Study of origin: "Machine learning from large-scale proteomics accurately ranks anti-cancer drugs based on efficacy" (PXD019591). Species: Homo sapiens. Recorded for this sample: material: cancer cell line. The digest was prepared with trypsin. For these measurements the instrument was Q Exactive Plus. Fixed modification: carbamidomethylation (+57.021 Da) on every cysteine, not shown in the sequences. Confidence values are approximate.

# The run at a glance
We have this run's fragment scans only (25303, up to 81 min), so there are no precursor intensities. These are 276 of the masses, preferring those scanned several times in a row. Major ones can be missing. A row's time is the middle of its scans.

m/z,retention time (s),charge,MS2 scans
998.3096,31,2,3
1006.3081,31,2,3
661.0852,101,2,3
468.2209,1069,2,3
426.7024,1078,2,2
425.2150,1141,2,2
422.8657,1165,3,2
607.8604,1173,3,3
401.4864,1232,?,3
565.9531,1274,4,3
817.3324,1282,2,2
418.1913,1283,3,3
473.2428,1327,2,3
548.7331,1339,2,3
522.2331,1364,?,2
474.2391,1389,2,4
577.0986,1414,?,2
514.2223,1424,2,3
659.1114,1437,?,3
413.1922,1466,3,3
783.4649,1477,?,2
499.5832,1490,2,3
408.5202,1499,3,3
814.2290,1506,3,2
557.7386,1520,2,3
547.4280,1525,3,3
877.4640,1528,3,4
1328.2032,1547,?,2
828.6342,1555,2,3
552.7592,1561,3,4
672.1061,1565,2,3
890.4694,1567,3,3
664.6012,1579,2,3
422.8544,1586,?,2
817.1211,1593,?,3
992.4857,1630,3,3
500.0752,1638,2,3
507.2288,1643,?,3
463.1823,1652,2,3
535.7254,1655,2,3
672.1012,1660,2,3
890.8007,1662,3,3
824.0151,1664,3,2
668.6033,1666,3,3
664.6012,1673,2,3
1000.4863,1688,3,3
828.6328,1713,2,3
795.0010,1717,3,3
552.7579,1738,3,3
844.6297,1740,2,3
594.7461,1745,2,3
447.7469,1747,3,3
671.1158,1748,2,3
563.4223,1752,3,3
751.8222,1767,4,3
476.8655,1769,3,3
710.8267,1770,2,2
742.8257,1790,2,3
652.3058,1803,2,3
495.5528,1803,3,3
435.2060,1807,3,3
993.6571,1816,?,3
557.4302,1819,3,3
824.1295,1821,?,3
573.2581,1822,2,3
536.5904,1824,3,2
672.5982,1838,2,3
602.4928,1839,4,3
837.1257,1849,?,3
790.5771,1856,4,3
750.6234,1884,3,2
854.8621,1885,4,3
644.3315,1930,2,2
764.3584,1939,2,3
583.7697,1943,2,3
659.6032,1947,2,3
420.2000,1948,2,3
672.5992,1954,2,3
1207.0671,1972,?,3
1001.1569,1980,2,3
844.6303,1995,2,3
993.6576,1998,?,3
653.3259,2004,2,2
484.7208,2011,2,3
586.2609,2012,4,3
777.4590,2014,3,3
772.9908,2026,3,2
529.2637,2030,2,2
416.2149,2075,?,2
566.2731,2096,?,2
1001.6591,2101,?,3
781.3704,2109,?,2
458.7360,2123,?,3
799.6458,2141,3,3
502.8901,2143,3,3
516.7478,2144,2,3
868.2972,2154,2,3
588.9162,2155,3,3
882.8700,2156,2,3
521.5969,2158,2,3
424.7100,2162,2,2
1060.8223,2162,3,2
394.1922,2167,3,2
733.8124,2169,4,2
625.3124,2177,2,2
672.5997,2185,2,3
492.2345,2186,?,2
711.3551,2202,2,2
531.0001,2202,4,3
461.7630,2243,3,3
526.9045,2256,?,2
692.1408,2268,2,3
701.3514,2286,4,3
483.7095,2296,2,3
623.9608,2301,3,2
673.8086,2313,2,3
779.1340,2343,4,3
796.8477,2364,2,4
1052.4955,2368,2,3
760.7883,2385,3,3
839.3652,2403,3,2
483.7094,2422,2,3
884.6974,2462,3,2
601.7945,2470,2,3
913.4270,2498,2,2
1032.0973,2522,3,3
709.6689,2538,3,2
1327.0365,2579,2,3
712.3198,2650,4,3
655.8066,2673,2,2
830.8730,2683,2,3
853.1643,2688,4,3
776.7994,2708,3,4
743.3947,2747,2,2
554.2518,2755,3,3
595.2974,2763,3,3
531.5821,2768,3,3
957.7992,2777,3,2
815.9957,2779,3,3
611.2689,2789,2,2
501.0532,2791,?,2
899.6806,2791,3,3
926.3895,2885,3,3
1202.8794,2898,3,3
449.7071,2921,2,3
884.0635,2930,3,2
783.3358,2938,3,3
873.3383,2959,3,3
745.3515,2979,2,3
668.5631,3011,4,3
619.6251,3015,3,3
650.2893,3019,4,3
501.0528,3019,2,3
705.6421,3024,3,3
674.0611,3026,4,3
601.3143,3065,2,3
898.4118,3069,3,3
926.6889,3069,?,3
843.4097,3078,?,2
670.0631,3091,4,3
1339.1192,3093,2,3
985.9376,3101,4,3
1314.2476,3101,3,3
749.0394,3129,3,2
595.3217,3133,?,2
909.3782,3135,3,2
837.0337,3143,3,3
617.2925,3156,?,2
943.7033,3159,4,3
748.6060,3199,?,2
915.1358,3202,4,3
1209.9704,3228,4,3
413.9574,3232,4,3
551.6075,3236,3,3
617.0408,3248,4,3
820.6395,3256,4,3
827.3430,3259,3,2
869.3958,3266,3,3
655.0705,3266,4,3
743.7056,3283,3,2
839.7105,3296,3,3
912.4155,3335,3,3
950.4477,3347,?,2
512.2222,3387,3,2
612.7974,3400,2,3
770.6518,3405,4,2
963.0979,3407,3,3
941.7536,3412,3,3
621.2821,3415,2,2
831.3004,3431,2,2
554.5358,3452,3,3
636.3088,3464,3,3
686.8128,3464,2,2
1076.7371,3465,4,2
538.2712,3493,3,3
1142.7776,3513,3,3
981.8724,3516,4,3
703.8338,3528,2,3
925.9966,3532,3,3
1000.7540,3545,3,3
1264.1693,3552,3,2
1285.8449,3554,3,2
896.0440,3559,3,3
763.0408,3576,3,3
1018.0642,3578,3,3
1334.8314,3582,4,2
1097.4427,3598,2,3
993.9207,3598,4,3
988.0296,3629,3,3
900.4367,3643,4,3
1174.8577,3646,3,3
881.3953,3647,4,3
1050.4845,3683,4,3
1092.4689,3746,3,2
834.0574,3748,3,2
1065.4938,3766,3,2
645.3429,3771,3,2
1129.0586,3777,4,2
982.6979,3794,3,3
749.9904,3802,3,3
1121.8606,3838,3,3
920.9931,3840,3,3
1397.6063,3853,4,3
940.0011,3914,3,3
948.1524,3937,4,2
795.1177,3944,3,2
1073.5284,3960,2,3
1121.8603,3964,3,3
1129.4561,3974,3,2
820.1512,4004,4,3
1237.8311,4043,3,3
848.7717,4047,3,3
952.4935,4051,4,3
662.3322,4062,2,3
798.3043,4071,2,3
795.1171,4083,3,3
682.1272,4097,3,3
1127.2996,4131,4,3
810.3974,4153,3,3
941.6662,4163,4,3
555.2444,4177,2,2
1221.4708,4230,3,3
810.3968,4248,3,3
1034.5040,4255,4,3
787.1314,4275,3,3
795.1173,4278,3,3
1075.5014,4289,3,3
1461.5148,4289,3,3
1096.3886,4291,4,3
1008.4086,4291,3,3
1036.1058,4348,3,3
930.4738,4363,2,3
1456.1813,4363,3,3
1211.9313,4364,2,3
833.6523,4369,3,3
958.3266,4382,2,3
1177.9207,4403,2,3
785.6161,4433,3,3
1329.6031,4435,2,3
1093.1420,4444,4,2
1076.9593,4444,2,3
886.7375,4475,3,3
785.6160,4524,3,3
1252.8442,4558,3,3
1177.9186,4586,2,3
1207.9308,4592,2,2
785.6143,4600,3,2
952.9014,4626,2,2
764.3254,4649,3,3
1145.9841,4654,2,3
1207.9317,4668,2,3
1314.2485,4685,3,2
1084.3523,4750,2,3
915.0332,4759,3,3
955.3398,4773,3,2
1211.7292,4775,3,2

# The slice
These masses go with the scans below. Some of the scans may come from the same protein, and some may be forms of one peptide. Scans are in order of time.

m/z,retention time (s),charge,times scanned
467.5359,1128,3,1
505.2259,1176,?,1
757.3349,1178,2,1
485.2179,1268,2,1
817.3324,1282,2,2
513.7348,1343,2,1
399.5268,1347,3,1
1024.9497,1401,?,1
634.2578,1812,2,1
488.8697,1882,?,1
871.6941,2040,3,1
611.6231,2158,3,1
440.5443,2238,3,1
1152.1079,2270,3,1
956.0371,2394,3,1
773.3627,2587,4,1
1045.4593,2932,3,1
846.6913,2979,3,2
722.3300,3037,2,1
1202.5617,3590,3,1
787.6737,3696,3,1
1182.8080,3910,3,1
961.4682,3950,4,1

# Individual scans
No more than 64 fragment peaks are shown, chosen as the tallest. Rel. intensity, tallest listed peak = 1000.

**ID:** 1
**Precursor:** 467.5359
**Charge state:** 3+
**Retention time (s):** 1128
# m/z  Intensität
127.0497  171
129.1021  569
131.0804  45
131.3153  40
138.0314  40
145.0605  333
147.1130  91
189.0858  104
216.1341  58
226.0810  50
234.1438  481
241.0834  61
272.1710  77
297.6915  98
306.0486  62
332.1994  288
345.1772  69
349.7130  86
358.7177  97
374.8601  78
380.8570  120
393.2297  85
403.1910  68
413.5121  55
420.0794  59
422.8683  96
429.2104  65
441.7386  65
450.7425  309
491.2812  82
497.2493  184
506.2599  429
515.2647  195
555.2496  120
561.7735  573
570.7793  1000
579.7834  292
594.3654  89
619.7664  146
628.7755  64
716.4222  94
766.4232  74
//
Possible peptides: {"GSEEDS[Phospho]PKKESK": "very strong, 99%"}
From: 17S U2 SnRNP complex component HTATSF1 (HTATSF1, O43719)
Matched peaks: 147.1130: y(1) +K; 234.1438: y(2) +S; 491.2812: y(4) +KE; 716.4222: y(6) +PK; 358.7177: y(6) 2+; 628.7755: y(10) 2+; 145.0605: b(2) +GS; 129.1021: y(1)-H2O; 216.1341: y(2)-H2O; 345.1772: y(3)-H2O; 349.7130: y(6)-H2O 2+; 393.2297: y(7)-H3PO4 2+; 450.7425: y(8)-H3PO4 2+; 515.2647: y(9)-H3PO4 2+; 555.2496: y(9)-H2O 2+; 579.7834: y(10)-H3PO4 2+; 619.7664: y(10)-H2O 2+; 127.0497: b(2)-H2O

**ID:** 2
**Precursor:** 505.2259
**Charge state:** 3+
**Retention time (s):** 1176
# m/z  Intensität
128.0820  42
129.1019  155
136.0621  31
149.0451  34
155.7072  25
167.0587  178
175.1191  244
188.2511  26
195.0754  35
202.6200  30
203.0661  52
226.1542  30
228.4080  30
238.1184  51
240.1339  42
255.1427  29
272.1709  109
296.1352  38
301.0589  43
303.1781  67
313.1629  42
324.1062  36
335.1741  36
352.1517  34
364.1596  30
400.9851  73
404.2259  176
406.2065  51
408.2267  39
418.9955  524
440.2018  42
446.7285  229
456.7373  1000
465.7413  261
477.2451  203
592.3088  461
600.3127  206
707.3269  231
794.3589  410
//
Possible peptides: {"QKS[Phospho]PAQSDSTTQR": "very strong, 98%"}
From: AF4/FMR2 family member 4 (AFF4, Q9UHB7)
Matched peaks: 175.1191: y(1) +R; 303.1781: y(2) +Q; 404.2259: y(3) +T; 202.6200: y(3) 2+; 592.3088: y(5) +ST; 707.3269: y(6) +D; 794.3589: y(7) +S; 240.1339: b(2)-NH3

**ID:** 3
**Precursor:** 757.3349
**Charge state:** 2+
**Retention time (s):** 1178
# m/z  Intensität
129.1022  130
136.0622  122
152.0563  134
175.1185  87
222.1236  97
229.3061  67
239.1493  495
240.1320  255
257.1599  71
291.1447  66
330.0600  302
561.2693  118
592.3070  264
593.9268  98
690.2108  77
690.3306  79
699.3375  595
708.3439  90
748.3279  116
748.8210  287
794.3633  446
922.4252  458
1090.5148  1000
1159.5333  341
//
The same neutral mass as scan 2, in a different charge state and at about the same time. Shared peaks include that scan's y(1), y(5) and y(7).
Possible peptides: {"QKS[Phospho]PAQSDSTTQR": "very strong, 99%"}
From: AF4/FMR2 family member 4 (AFF4, Q9UHB7)
Matched peaks: 175.1185: y(1) +R; 592.3070: y(5); 794.3633: y(7) +SD; 922.4252: y(8) +Q; 1090.5148: y(10) +PA; 257.1599: b(2) +QK; 1159.5333: y(11)-H3PO4; 239.1493: b(2)-H2O; 240.1320: b(2)-NH3; 708.3439: precursor-H3PO4 2+; 748.3279: precursor-H2O 2+; 748.8210: precursor-NH3 2+

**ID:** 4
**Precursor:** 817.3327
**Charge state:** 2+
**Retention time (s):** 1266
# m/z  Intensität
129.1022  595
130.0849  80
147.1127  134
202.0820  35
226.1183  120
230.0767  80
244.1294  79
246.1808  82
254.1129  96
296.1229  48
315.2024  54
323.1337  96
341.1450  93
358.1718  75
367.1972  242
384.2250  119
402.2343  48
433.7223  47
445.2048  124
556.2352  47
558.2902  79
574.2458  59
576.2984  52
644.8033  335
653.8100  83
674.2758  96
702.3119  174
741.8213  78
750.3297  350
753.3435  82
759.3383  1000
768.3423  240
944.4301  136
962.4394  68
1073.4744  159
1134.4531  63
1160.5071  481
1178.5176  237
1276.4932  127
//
Possible peptides: {"NDKSEEEQSSSS[Phospho]VK": "moderate, 70%", "NDKSEEEQSSS[Phospho]SVK": "very weak, 25%"}
From: Heterogeneous nuclear ribonucleoproteins C1/C2 (HNRNPC, P07910)
Matched peaks, assuming the first: 147.1127: y(1) +K; 246.1808: y(2) +V; 674.2758: y(6); 1276.4932: y(11); 230.0767: b(2) +ND; 358.1718: b(3) +K; 445.2048: b(4) +S; 574.2458: b(5) +E; 1134.4531: b(10); 129.1022: y(1)-H2O; 130.0849: y(1)-NH3; 315.2024: y(3)-H3PO4; 402.2343: y(4)-H3PO4; 576.2984: y(6)-H3PO4; 962.4394: y(9)-H3PO4; 1178.5176: y(11)-H3PO4; 653.8100: y(12)-H3PO4 2+; 341.1450: b(3)-NH3; 556.2352: b(5)-H2O; 202.0820: a(2); 768.3423: precursor-H3PO4 2+

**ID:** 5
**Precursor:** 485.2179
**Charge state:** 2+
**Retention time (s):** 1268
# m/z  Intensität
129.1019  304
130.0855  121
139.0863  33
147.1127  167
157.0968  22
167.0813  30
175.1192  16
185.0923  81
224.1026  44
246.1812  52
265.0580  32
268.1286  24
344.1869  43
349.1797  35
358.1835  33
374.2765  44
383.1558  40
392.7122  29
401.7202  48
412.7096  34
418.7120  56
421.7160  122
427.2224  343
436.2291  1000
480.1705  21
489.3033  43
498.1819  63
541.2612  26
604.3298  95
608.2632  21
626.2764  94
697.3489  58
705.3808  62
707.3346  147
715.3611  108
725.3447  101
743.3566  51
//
Possible peptides: {"S[Phospho]PTDDKVK": "strong, 95%"}
From: Serine/threonine-protein kinase PRP4 homolog (PRP4K, Q13523)
Matched peaks: 147.1127: y(1) +K; 246.1812: y(2) +V; 374.2765: y(3) +K; 489.3033: y(4) +D; 604.3298: y(5) +D; 705.3808: y(6) +T; 401.7202: y(7) 2+ +P; 265.0580: b(2) +S[Phospho]P; 129.1019: y(1)-H2O; 130.0855: y(1)-NH3; 344.1869: y(6)-H2O 2+; 392.7122: y(7)-H2O 2+; 167.0813: b(2)-H3PO4; 268.1286: b(3)-H3PO4; 383.1558: b(4)-H3PO4; 498.1819: b(5)-H3PO4; 626.2764: b(6)-H3PO4; 725.3447: b(7)-H3PO4; 436.2291: precursor-H3PO4 2+

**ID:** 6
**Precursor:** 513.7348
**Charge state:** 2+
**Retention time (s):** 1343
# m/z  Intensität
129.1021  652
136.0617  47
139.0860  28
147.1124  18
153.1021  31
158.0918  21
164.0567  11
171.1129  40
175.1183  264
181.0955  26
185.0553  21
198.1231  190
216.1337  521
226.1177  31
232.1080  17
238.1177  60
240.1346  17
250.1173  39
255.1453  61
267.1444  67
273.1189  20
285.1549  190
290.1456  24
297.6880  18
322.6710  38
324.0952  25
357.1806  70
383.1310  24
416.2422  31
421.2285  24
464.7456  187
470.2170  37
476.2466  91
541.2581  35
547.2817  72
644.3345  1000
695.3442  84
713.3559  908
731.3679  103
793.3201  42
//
Possible peptides: {"SKS[Phospho]PASVDR": "very strong, 99%"}
From: Serine/arginine-rich splicing factor 5 (SRSF5, Q13243)
Matched peaks: 175.1183: y(1) +R; 290.1456: y(2) +D; 476.2466: y(4) +SV; 547.2817: y(5) +A; 644.3345: y(6) +P; 322.6710: y(6) 2+; 470.2170: y(8) 2+ +KS[Phospho]; 216.1337: b(2) +SK; 383.1310: b(3) +S[Phospho]; 158.0918: y(1)-NH3; 273.1189: y(2)-NH3; 713.3559: y(7)-H3PO4; 793.3201: y(7)-H2O; 357.1806: y(7)-H3PO4 2+; 421.2285: y(8)-H3PO4 2+; 198.1231: b(2)-H2O; 285.1549: b(3)-H3PO4; 464.7456: precursor-H3PO4 2+

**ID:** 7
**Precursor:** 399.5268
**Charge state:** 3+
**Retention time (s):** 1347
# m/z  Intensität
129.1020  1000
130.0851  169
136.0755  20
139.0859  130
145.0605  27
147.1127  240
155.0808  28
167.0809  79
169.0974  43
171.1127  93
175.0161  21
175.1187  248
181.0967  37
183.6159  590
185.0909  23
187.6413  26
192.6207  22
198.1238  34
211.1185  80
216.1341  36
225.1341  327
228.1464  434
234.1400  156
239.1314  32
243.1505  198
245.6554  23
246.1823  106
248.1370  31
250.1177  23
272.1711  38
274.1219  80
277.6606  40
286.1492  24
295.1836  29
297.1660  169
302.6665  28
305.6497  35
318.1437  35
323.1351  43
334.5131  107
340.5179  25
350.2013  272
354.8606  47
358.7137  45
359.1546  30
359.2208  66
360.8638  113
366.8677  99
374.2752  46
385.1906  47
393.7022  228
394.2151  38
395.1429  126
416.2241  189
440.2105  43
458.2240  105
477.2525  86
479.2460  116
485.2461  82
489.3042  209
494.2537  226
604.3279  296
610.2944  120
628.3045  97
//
Against scan 5, this peptide measures about 227.14 Da heavier. The peaks in common include that scan's y(1), y(2), y(3), y(4) and y(5).
Possible peptides: {"ARS[Phospho]PTDDKVK": "very strong, 99%"}
From: Serine/threonine-protein kinase PRP4 homolog (PRP4K, Q13523)
Matched peaks: 147.1127: y(1) +K; 246.1823: y(2) +V; 374.2752: y(3) +K; 187.6413: y(3) 2+; 489.3042: y(4) +D; 604.3279: y(5) +D; 302.6665: y(5) 2+; 228.1464: b(2) +AR; 395.1429: b(3) +S[Phospho]; 129.1020: y(1)-H2O; 130.0851: y(1)-NH3; 211.1185: b(2)-NH3; 297.1660: b(3)-H3PO4; 394.2151: b(4)-H3PO4; 248.1370: b(5)-H3PO4 2+; 610.2944: b(6)-H3PO4; 305.6497: b(6)-H3PO4 2+; 366.8677: precursor-H3PO4 3+; 359.1546: int DDK; 458.2240: int DDKV

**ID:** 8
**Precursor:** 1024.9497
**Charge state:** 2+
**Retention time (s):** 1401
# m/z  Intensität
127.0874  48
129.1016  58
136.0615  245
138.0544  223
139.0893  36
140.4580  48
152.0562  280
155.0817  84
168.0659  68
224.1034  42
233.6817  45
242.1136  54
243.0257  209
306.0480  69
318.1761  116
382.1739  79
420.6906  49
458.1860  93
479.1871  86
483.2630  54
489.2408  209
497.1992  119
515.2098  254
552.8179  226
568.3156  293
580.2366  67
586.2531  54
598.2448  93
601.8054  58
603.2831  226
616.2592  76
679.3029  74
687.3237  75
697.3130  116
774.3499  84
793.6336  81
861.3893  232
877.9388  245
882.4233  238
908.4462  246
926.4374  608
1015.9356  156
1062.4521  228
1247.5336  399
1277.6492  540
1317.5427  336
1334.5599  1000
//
Possible peptides: {"GPSGTDTVSGQSNSGNNGNNGK": "very strong, 99%"}
From: Trinucleotide repeat-containing gene 6B protein (TNRC6B, Q9UPQ9)
Matched peaks: 318.1761: y(3) +NGK; 489.2408: y(5) +GN; 603.2831: y(6) +N; 774.3499: y(8) +GN; 861.3893: y(9) +S; 1062.4521: y(11) +SN; 1247.5336: y(13) +GQ; 1334.5599: y(14) +S; 155.0817: b(2) +GP; 242.1136: b(3) +S; 515.2098: b(6) +GTD; 616.2592: b(7) +T; 129.1016: y(1)-H2O; 586.2531: y(6)-NH3; 1317.5427: y(14)-NH3; 224.1034: b(3)-H2O; 382.1739: b(5)-H2O; 497.1992: b(6)-H2O; 598.2448: b(7)-H2O; 697.3130: b(8)-H2O; 127.0874: a(2); 1015.9356: precursor-H2O 2+; 458.1860: int PSGTD

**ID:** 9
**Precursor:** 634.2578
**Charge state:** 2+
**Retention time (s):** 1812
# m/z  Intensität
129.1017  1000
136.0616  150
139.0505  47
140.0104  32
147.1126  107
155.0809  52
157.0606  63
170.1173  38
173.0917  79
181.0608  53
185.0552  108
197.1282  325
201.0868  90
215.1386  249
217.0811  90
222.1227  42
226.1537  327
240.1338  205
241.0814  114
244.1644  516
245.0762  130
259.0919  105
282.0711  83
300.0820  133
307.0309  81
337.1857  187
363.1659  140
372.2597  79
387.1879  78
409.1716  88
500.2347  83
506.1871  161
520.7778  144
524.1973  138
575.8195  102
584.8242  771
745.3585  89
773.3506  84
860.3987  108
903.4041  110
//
Possible peptides: unassigned

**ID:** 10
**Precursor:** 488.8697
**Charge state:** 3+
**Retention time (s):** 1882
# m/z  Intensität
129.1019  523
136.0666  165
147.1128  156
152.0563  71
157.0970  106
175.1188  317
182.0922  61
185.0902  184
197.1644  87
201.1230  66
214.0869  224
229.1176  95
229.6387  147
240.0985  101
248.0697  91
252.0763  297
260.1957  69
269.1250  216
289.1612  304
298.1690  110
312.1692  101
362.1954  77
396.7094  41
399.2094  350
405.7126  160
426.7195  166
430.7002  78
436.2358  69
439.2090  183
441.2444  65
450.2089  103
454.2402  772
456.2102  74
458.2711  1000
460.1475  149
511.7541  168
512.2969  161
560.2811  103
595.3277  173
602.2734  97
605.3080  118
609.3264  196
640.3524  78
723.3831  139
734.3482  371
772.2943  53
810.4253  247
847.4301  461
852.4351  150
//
Possible peptides: {"S[Phospho]GSMDPSGAHPSVR": "weak, 55%", "SGS[Phospho]MDPSGAHPSVR": "weak, 45%"}
From: KH domain-containing, RNA-binding, signal transduction-associated protein 1 (KHDRBS1, Q07666)
Matched peaks, assuming the first: 175.1188: y(1) +R; 458.2711: y(4) +PSV; 229.6387: y(4) 2+; 595.3277: y(5) +H; 298.1690: y(5) 2+; 723.3831: y(7) +GA; 362.1954: y(7) 2+; 810.4253: y(8) +S; 405.7126: y(8) 2+; 454.2402: y(9) 2+ +P; 511.7541: y(10) 2+ +D; 441.2444: y(4)-NH3; 289.1612: y(5)-H2O 2+; 396.7094: y(8)-H2O 2+; 460.1475: b(5)-H3PO4; 772.2943: b(9)-H3PO4; 456.2102: precursor-H3PO4 3+; 157.0970: int PS-CO; 185.0902: int PS; 450.2089: int PSGAH

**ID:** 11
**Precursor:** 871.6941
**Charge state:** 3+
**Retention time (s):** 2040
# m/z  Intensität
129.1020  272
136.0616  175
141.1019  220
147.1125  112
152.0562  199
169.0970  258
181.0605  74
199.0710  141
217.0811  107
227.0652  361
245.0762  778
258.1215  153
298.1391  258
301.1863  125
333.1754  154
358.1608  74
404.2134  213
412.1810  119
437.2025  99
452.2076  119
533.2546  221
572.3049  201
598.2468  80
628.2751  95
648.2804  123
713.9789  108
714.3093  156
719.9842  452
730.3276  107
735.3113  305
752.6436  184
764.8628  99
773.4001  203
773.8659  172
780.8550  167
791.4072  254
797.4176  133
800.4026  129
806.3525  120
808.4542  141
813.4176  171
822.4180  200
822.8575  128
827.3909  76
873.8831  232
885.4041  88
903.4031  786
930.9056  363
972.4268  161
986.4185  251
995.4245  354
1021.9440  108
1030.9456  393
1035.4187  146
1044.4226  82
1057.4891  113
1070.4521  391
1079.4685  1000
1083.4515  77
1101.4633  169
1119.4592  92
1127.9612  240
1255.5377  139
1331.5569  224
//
Possible peptides: {"EDLPAENGETKTEES[Phospho]PASDEAGEK": "strong, 95%"}
From: Non-histone chromosomal protein HMG-14 (HMGN1, P05114)
Matched peaks: 147.1125: y(1) +K; 333.1754: y(3) +GE; 404.2134: y(4) +A; 533.2546: y(5) +E; 648.2804: y(6) +D; 735.3113: y(7) +S; 806.3525: y(8) +A; 903.4031: y(9) +P; 452.2076: y(9) 2+; 1044.4226: y(19) 2+; 752.6436: y(21) 3+ +PA; 245.0762: b(2) +ED; 358.1608: b(3) +L; 129.1020: y(1)-H2O; 258.1215: y(5)-H2O 2+; 885.4041: y(9)-H2O; 972.4268: y(10)-H3PO4; 1101.4633: y(11)-H3PO4; 1331.5569: y(13)-H3PO4; 730.3276: y(14)-H3PO4 2+; 780.8550: y(15)-H3PO4 2+; 873.8831: y(17)-H3PO4 2+; 930.9056: y(18)-H3PO4 2+; 995.4245: y(19)-H3PO4 2+; 1035.4187: y(19)-H2O 2+; 1030.9456: y(20)-H3PO4 2+; 1079.4685: y(21)-H3PO4 2+; 1119.4592: y(21)-H2O 2+; 227.0652: b(2)-H2O; 437.2025: b(4)-H2O; 217.0811: a(2); 141.1019: int PA-CO; 169.0970: int PA; 298.1391: int PAE; 412.1810: int PAEN; 598.2468: int PAENGE

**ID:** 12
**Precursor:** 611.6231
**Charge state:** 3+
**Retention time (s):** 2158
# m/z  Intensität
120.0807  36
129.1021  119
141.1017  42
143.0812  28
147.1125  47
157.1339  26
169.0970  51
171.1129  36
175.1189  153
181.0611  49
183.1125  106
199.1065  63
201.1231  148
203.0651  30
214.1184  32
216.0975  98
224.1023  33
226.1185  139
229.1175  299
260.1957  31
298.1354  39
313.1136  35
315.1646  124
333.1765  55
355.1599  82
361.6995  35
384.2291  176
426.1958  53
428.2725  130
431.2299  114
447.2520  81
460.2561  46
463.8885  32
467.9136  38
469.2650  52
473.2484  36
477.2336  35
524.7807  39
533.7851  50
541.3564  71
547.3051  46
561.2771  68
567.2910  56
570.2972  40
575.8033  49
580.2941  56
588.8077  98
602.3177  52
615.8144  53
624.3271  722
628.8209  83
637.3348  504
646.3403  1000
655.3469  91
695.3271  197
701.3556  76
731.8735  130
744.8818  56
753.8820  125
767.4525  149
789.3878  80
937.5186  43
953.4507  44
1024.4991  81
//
Possible peptides: {"LDSQPQETS[Phospho]PELPRR": "strong, 85%", "LDSQPQET[Phospho]SPELPRR": "very weak, 10%"}
From: TRAF-type zinc finger domain-containing protein 1 (TRAFD1, O14545)
Matched peaks, assuming the first: 175.1189: y(1) +R; 428.2725: y(3) +PR; 541.3564: y(4) +L; 767.4525: y(6) +PE; 384.2291: y(6) 2+; 695.3271: y(11) 2+; 229.1175: b(2) +LD; 937.5186: y(8)-H3PO4; 469.2650: y(8)-H3PO4 2+; 533.7851: y(9)-H3PO4 2+; 646.3403: y(11)-H3PO4 2+; 753.8820: y(13)-H3PO4 2+; 426.1958: b(4)-H2O; 201.1231: a(2); 355.1599: int PQE

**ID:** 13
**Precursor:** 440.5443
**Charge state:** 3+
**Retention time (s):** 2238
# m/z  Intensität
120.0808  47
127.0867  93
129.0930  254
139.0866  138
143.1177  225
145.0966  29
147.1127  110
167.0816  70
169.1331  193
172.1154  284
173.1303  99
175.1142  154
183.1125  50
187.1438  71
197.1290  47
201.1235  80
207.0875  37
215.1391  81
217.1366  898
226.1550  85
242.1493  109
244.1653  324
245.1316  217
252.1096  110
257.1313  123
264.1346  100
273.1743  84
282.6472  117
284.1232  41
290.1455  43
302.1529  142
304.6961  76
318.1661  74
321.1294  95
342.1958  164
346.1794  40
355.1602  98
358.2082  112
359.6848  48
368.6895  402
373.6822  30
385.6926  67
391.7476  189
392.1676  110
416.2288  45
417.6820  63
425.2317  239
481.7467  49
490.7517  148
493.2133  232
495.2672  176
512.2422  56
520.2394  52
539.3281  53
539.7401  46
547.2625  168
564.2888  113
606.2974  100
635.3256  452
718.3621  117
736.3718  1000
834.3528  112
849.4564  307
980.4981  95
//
Possible peptides: {"AGIMITAS[Phospho]HNPK": "very strong, 99%"}
From: Phosphopentomutase (PGM2, Q96G03)
Matched peaks: 147.1127: y(1) +K; 244.1653: y(2) +P; 358.2082: y(3) +N; 495.2672: y(4) +H; 834.3528: y(7) +TAS[Phospho]; 417.6820: y(7) 2+; 539.7401: y(9) 2+ +MI; 242.1493: b(3) +AGI; 226.1550: y(2)-H2O; 564.2888: y(5)-H3PO4; 282.6472: y(5)-H3PO4 2+; 635.3256: y(6)-H3PO4; 318.1661: y(6)-H3PO4 2+; 736.3718: y(7)-H3PO4; 368.6895: y(7)-H3PO4 2+; 849.4564: y(8)-H3PO4; 425.2317: y(8)-H3PO4 2+; 980.4981: y(9)-H3PO4; 490.7517: y(9)-H3PO4 2+; 187.1438: int IT-CO; 197.1290: int IT-H2O; 215.1391: int IT; 217.1366: int IM-CO; 245.1316: int IM; 252.1096: int HN; 302.1529: int GIM; 346.1794: int MIT

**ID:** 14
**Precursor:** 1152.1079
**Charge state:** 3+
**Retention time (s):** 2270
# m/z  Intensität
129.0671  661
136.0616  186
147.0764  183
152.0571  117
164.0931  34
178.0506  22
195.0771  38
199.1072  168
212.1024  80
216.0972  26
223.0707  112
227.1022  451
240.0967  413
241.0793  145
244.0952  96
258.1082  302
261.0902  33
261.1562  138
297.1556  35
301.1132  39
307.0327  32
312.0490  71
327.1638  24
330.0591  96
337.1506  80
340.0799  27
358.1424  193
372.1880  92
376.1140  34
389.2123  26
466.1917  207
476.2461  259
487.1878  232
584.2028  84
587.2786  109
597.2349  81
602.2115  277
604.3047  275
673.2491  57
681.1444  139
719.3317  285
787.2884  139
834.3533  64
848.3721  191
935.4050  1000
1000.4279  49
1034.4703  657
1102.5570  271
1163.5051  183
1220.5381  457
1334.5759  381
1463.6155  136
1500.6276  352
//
Possible peptides: {"EQPEMEDANS[Phospho]EKS[Phospho]INEENGEVSEDQSQNK": "strong, 90%"}
From: Serine/threonine-protein kinase PRP4 homolog (PRP4K, Q13523)
Matched peaks: 261.1562: y(2) +NK; 389.2123: y(3) +Q; 476.2461: y(4) +S; 604.3047: y(5) +Q; 719.3317: y(6) +D; 848.3721: y(7) +E; 935.4050: y(8) +S; 1034.4703: y(9) +V; 1163.5051: y(10) +E; 1220.5381: y(11) +G; 1334.5759: y(12) +N; 1463.6155: y(13) +E; 258.1082: b(2) +EQ; 372.1880: y(3)-NH3; 587.2786: y(5)-NH3; 240.0967: b(2)-H2O; 241.0793: b(2)-NH3; 337.1506: b(3)-H2O; 466.1917: b(4)-H2O; 597.2349: b(5)-H2O; 327.1638: a(3); 199.1072: int PE-CO; 216.0972: int QS; 227.1022: int PE; 261.0902: int EM; 301.1132: int DAN; 358.1424: int PEM; 376.1140: int MED; 487.1878: int PEME; 602.2115: int PEMED; 673.2491: int PEMEDA

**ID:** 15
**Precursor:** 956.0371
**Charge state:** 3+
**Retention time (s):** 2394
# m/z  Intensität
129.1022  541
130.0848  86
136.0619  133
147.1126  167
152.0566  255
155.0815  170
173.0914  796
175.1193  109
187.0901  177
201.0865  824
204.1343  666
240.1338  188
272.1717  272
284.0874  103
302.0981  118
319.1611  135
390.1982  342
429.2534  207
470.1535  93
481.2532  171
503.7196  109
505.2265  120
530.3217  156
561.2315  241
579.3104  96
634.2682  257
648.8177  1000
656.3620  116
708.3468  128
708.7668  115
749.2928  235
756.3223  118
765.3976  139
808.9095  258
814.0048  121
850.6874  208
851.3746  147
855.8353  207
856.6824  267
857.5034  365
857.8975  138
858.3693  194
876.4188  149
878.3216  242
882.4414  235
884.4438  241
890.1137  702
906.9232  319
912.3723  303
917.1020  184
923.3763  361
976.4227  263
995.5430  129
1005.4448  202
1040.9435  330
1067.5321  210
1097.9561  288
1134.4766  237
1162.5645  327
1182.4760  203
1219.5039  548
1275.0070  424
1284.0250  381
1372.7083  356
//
Possible peptides: {"AEEGDADEKLFEES[Phospho]DDKEDEDADGK": "very strong, 99%"}
From: 17S U2 SnRNP complex component HTATSF1 (HTATSF1, O43719)
Matched peaks: 147.1126: y(1) +K; 204.1343: y(2) +G; 319.1611: y(3) +D; 390.1982: y(4) +A; 505.2265: y(5) +D; 634.2682: y(6) +E; 749.2928: y(7) +D; 503.7196: y(9) 2+ +KE; 561.2315: y(10) 2+ +D; 201.0865: b(2) +AE; 129.1022: y(1)-H2O; 130.0848: y(1)-NH3; 187.0901: y(4)-NH3 2+; 855.8353: y(15)-H3PO4 2+; 912.3723: y(16)-H3PO4 2+; 976.4227: y(17)-H3PO4 2+; 1040.9435: y(18)-H3PO4 2+; 173.0914: a(2); 923.3763: precursor-H3PO4 3+; 284.0874: int EGD-H2O; 302.0981: int EGD

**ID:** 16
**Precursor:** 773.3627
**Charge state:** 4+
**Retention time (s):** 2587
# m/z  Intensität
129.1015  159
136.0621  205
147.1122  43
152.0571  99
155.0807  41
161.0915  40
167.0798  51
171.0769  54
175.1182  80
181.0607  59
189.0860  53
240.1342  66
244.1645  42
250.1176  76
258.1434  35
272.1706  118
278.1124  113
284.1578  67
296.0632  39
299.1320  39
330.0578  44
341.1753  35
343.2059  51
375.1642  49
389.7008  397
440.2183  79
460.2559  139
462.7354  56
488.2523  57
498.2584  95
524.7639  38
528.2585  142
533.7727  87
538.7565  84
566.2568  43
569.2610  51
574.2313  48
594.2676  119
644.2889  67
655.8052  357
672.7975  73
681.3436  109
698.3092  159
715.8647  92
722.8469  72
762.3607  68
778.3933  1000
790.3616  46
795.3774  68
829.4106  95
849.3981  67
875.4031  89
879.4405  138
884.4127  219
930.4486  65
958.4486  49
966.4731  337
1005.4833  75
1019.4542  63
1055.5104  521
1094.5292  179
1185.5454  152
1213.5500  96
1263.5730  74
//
Possible peptides: {"QS[Phospho]PPLPGREEEPGLGDSGIQSTPGSGHAPR": "strong, 90%"}
From: Palmitoyltransferase ZDHHC5 (ZDHHC5, Q9C0B5)
Matched peaks: 175.1182: y(1) +R; 272.1706: y(2) +P; 343.2059: y(3) +A; 681.3436: y(7); 341.1753: y(7) 2+; 778.3933: y(8) +P; 389.7008: y(8) 2+; 879.4405: y(9) +T; 966.4731: y(10) +S; 1094.5292: y(11) +Q; 762.3607: y(16) 2+; 296.0632: b(2) +QS[Phospho]; 240.1342: int SGI-H2O; 258.1434: int SGI; 299.1320: int PGSG; 698.3092: int PGREEE

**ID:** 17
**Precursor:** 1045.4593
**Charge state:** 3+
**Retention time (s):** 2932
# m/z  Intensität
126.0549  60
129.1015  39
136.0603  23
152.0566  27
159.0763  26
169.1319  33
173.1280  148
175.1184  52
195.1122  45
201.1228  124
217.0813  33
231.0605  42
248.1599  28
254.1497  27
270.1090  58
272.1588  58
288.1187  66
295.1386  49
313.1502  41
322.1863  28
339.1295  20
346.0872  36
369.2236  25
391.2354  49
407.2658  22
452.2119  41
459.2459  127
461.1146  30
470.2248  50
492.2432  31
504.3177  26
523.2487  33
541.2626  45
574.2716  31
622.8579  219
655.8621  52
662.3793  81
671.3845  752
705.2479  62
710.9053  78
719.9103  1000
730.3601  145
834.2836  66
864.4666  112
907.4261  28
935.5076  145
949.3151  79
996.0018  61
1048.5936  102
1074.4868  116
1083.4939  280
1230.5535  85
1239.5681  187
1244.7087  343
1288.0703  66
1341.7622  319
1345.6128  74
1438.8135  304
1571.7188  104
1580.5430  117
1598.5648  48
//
Possible peptides: {"SLASEAPSQPSLNGGS[Phospho]PEGVESQDGVDHFR": "moderate, 75%", "SLASEAPSQPS[Phospho]LNGGSPEGVESQDGVDHFR": "very weak, 15%"}
From: DNA-binding protein SMUBP-2 (IGHMBP2, P38935)
Matched peaks, assuming the first: 175.1184: y(1) +R; 322.1863: y(2) +F; 459.2459: y(3) +H; 574.2716: y(4) +D; 730.3601: y(6) +GV; 1345.6128: y(12); 201.1228: b(2) +SL; 272.1588: b(3) +A; 1083.4939: y(21)-H3PO4 2+; 1239.5681: y(24)-H3PO4 2+; 254.1497: b(3)-H2O; 470.2248: b(5)-H2O; 541.2626: b(6)-H2O; 173.1280: a(2); 270.1090: int ASE-H2O; 288.1187: int ASE; 295.1386: int PSQ-H2O; 313.1502: int PSQ

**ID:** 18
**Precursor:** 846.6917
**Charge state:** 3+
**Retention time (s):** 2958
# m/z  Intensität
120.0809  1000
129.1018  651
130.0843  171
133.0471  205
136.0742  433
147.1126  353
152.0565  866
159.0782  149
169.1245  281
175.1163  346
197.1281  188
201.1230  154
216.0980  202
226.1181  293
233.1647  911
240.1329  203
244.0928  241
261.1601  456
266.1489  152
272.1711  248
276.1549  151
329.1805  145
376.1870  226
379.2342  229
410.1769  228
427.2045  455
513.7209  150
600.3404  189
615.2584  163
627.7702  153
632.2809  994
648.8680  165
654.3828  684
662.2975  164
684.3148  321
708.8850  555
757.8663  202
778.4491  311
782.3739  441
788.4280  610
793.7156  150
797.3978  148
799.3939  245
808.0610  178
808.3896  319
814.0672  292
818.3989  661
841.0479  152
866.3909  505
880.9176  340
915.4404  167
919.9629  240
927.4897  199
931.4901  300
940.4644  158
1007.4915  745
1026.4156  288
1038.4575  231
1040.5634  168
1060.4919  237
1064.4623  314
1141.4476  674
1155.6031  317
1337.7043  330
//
Possible peptides: {"FLDQGCSS[Phospho]PVLIDCPHPNCNK": "moderate, 75%", "FLDQGCS[Phospho]SPVLIDCPHPNCNK": "very weak, 20%"}
From: Zinc finger protein 608 (ZNF608, Q9ULD9)
Matched peaks, assuming the first: 147.1126: y(1) +K; 632.2809: y(5); 866.3909: y(7) +PH; 1026.4156: y(8) +C; 513.7209: y(8) 2+; 1141.4476: y(9) +D; 627.7702: y(10) 2+ +I; 684.3148: y(11) 2+ +L; 782.3739: y(13) 2+ +PV; 261.1601: b(2) +FL; 376.1870: b(3) +D; 129.1018: y(1)-H2O; 130.0843: y(1)-NH3; 615.2584: y(5)-NH3; 233.1647: a(2); 120.0809: immonium F

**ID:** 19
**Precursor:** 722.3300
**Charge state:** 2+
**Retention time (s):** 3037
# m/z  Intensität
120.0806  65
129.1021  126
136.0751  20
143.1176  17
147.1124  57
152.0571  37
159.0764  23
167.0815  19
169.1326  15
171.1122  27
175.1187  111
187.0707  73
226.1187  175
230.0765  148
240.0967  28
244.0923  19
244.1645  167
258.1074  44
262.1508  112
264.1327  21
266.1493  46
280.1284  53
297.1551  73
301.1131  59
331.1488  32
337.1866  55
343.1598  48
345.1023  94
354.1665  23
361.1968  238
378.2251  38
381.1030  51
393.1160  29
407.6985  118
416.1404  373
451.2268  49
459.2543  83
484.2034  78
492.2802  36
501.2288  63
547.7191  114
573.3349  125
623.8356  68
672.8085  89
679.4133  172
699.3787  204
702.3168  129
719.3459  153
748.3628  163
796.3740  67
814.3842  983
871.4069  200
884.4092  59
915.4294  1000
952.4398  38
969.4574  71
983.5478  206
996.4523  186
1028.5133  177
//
Possible peptides: {"ADNDITPY[Phospho]LVSR": "very strong, 99%"}
From: Serine/threonine-protein kinase PRP4 homolog (PRP4K, Q13523)
Matched peaks: 175.1187: y(1) +R; 262.1508: y(2) +S; 814.3842: y(6); 407.6985: y(6) 2+; 915.4294: y(7) +T; 1028.5133: y(8) +I; 187.0707: b(2) +AD; 301.1131: b(3) +N; 416.1404: b(4) +D; 796.3740: y(6)-H2O; 159.0764: a(2); 230.0765: int DN; 343.1598: int NDI; 345.1023: int DND; 136.0751: immonium Y

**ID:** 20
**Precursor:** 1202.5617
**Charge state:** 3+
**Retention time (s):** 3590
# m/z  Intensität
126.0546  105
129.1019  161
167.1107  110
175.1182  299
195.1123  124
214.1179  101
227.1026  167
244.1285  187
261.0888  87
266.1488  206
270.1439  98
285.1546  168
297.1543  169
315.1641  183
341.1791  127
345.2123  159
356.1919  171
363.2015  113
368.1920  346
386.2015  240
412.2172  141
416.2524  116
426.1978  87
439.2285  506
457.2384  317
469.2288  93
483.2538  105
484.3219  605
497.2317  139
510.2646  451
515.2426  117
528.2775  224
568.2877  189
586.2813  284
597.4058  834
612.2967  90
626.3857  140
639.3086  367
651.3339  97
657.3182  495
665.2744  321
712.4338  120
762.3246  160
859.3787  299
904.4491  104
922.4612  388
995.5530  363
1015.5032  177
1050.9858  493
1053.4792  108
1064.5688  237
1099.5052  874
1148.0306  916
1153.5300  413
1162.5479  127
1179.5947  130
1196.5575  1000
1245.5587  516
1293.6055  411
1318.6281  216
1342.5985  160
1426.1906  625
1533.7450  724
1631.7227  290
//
Possible peptides: {"TAAAAAAEPPAPPPPPPPEEDPEQDS[Phospho]GPEDLPLVR": "very strong, 99%"}
From: Retinoblastoma-associated protein (RB1, P06400)
Matched peaks: 175.1182: y(1) +R; 484.3219: y(4) +PLV; 597.4058: y(5) +L; 712.4338: y(6) +D; 995.5530: y(9) +GPE; 1162.5479: y(10) +S[Phospho]; 1631.7227: y(14); 1245.5587: y(22) 2+; 1342.5985: y(24) 2+ +PP; 244.1285: b(3) +TAA; 315.1641: b(4) +A; 386.2015: b(5) +A; 457.2384: b(6) +A; 528.2775: b(7) +A; 657.3182: b(8) +E; 922.4612: b(11) +PPA; 1064.5688: y(10)-H3PO4; 1179.5947: y(11)-H3PO4; 1533.7450: y(14)-H3PO4; 1050.9858: y(19)-H3PO4 2+; 1099.5052: y(20)-H3PO4 2+; 1148.0306: y(21)-H3PO4 2+; 1293.6055: y(24)-H3PO4 2+; 1426.1906: y(27)-H3PO4 2+; 297.1543: b(4)-H2O; 368.1920: b(5)-H2O; 439.2285: b(6)-H2O; 510.2646: b(7)-H2O; 639.3086: b(8)-H2O; 904.4491: b(11)-H2O; 1196.5575: precursor-H2O 3+; 195.1123: int PP; 214.1179: int AAA; 227.1026: int EP; 266.1488: int PPA; 285.1546: int AAAA; 363.2015: int PPAP; 665.2744: int PPPEED

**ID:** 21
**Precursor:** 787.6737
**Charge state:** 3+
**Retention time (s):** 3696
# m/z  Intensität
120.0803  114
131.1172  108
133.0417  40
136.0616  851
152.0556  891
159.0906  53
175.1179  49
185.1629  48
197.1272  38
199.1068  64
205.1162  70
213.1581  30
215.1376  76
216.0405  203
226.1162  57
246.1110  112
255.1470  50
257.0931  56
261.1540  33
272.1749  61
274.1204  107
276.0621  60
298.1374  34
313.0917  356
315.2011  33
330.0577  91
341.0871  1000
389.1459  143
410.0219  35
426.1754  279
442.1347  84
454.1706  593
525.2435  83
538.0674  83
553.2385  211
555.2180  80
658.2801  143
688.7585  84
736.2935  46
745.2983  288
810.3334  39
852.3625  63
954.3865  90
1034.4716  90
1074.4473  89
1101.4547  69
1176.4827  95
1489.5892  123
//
Possible peptides: {"LCDFGSASHVADNDITPY[Phospho]LVS": "strong, 85%"}
From: Serine/threonine-protein kinase PRP4 homolog (PRP4K, Q13523)
Matched peaks: 205.1162: y(2) +VS; 658.2801: y(5) +PY[Phospho]L; 274.1204: b(2) +LC; 389.1459: b(3) +D; 1489.5892: b(14); 745.2983: b(14) 2+; 852.3625: b(16) 2+ +IT; 736.2935: b(14)-H2O 2+; 120.0803: immonium F; 133.0417: immonium C(cam); 216.0405: immonium Y(ph)

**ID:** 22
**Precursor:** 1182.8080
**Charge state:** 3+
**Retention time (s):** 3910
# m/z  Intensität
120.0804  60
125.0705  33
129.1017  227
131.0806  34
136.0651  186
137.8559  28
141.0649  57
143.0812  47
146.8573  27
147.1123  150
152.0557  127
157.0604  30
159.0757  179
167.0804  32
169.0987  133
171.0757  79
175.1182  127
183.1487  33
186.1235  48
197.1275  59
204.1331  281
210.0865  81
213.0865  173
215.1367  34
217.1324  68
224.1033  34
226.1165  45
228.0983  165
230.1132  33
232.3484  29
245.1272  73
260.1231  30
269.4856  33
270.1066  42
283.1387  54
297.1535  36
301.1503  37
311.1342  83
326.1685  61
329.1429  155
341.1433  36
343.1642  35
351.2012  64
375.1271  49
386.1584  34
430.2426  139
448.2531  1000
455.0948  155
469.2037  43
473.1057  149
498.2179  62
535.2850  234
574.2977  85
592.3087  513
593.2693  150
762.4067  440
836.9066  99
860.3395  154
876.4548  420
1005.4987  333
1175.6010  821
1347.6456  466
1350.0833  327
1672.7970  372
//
Possible peptides: {"ASSTGTES[Phospho]S[Phospho]DDFEERDPDLGDGLENGLGSPFGK": "very weak, 20%", "ASSTGT[Phospho]ESS[Phospho]DDFEERDPDLGDGLENGLGSPFGK": "very weak, 10%", "ASS[Phospho]TGTESS[Phospho]DDFEERDPDLGDGLENGLGSPFGK": "very weak, 10%", "ASS[Phospho]TGTES[Phospho]SDDFEERDPDLGDGLENGLGSPFGK": "very weak, 10%"}
From: GEM-interacting protein (GMIP, Q9P107), if the peptide is right
Matched peaks, assuming the first: 147.1123: y(1) +K; 204.1331: y(2) +G; 351.2012: y(3) +F; 448.2531: y(4) +P; 535.2850: y(5) +S; 592.3087: y(6) +G; 762.4067: y(8) +GL; 876.4548: y(9) +N; 1005.4987: y(10) +E; 1175.6010: y(12) +GL; 1347.6456: y(14) +GD; 1672.7970: y(17) +PDL; 836.9066: y(17) 2+; 159.0757: b(2) +AS; 129.1017: y(1)-H2O; 186.1235: y(2)-H2O; 430.2426: y(4)-H2O; 574.2977: y(6)-H2O; 141.0649: b(2)-H2O; 228.0983: b(3)-H2O; 329.1429: b(4)-H2O; 131.0806: a(2); 213.0865: int DP; 217.1324: int PF-CO; 245.1272: int PF; 260.1231: int TGT; 326.1685: int PDL; 498.2179: int PDLGD; 120.0804: immonium F

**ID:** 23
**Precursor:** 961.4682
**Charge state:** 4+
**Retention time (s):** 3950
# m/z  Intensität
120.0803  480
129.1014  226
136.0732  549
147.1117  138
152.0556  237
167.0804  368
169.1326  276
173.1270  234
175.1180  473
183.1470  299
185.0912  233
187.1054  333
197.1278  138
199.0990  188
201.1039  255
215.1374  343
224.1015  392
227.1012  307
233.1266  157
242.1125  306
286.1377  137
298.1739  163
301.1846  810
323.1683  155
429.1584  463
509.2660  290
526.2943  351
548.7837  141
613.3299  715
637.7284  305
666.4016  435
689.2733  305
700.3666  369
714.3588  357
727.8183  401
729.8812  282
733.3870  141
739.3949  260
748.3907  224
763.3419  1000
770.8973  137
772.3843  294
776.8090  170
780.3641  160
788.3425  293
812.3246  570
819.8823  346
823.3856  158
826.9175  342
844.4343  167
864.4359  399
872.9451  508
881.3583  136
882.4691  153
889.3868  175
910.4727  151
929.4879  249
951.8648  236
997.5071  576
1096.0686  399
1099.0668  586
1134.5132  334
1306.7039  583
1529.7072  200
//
Possible peptides: {"GIQNIDPESDPYVTPGS[Phospho]VLGGTATSPIVDTDHQLLR": "very weak, 15%", "GIQNIDPESDPY[Phospho]VTPGSVLGGTATSPIVDTDHQLLR": "very weak, 10%", "GIQNIDPESDPYVT[Phospho]PGSVLGGTATSPIVDTDHQLLR": "very weak, 10%", "GIQNIDPESDPYVTPGSVLGGTATS[Phospho]PIVDTDHQLLR": "very weak, 10%"}
From: Trinucleotide repeat-containing gene 6B protein (TNRC6B, Q9UPQ9), if the peptide is right
Matched peaks, assuming the first: 175.1180: y(1) +R; 666.4016: y(5); 882.4691: y(7) +TD; 997.5071: y(8) +D; 548.7837: y(9) 2+ +V; 1306.7039: y(11) +PI; 526.2943: b(5); 1529.7072: b(14); 509.2660: b(5)-NH3; 136.0732: immonium Y

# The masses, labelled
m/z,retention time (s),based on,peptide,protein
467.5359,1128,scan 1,GSEEDS[Phospho]PKKESK,HTATSF1
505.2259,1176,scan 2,QKS[Phospho]PAQSDSTTQR,AFF4
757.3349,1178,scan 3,QKS[Phospho]PAQSDSTTQR,AFF4
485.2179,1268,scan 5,S[Phospho]PTDDKVK,PRP4K
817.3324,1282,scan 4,NDKSEEEQSSSS[Phospho]VK (site uncertain),HNRNPC
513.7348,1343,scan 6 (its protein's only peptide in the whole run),SKS[Phospho]PASVDR,SRSF5 (rests on one peptide)
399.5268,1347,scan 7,ARS[Phospho]PTDDKVK,PRP4K
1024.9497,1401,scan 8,GPSGTDTVSGQSNSGNNGNNGK,TNRC6B
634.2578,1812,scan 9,unknown,-
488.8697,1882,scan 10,S[Phospho]GSMDPSGAHPSVR (site uncertain),KHDRBS1
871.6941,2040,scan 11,EDLPAENGETKTEES[Phospho]PASDEAGEK,HMGN1
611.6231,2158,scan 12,LDSQPQETS[Phospho]PELPRR (site uncertain),TRAFD1
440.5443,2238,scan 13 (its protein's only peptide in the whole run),AGIMITAS[Phospho]HNPK,PGM2 (rests on one peptide)
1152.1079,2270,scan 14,EQPEMEDANS[Phospho]EKS[Phospho]INEENGEVSEDQSQNK,PRP4K
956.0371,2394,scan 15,AEEGDADEKLFEES[Phospho]DDKEDEDADGK,HTATSF1
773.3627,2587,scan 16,QS[Phospho]PPLPGREEEPGLGDSGIQSTPGSGHAPR,ZDHHC5
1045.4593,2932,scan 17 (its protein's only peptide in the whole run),SLASEAPSQPSLNGGS[Phospho]PEGVESQDGVDHFR (site uncertain),IGHMBP2 (rests on one peptide)
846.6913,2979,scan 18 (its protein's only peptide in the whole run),FLDQGCSS[Phospho]PVLIDCPHPNCNK (site uncertain),ZNF608 (rests on one peptide)
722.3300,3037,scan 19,ADNDITPY[Phospho]LVSR,PRP4K
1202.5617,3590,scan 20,TAAAAAAEPPAPPPPPPPEEDPEQDS[Phospho]GPEDLPLVR,RB1
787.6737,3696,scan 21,LCDFGSASHVADNDITPY[Phospho]LVS,PRP4K
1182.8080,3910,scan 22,ASSTGTES[Phospho]S[Phospho]DDFEERDPDLGDGLENGLGSPFGK (only a guess),"GMIP, if the peptide is right"
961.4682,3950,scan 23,GIQNIDPESDPYVTPGS[Phospho]VLGGTATSPIVDTDHQLLR (only a guess),"TNRC6B, if the peptide is right"

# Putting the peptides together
- Scans 1 and 15: 2 peptides of 17S U2 SnRNP complex component HTATSF1 (HTATSF1, O43719). These scans cover residues 493-504 and 663-687 of its 755 residues.
- Scans 5, 7, 14, 19 and 21: 5 peptides of Serine/threonine-protein kinase PRP4 homolog (PRP4K, Q13523). These scans cover residues 11-39, 255-264 and 832-853 of its 1007 residues.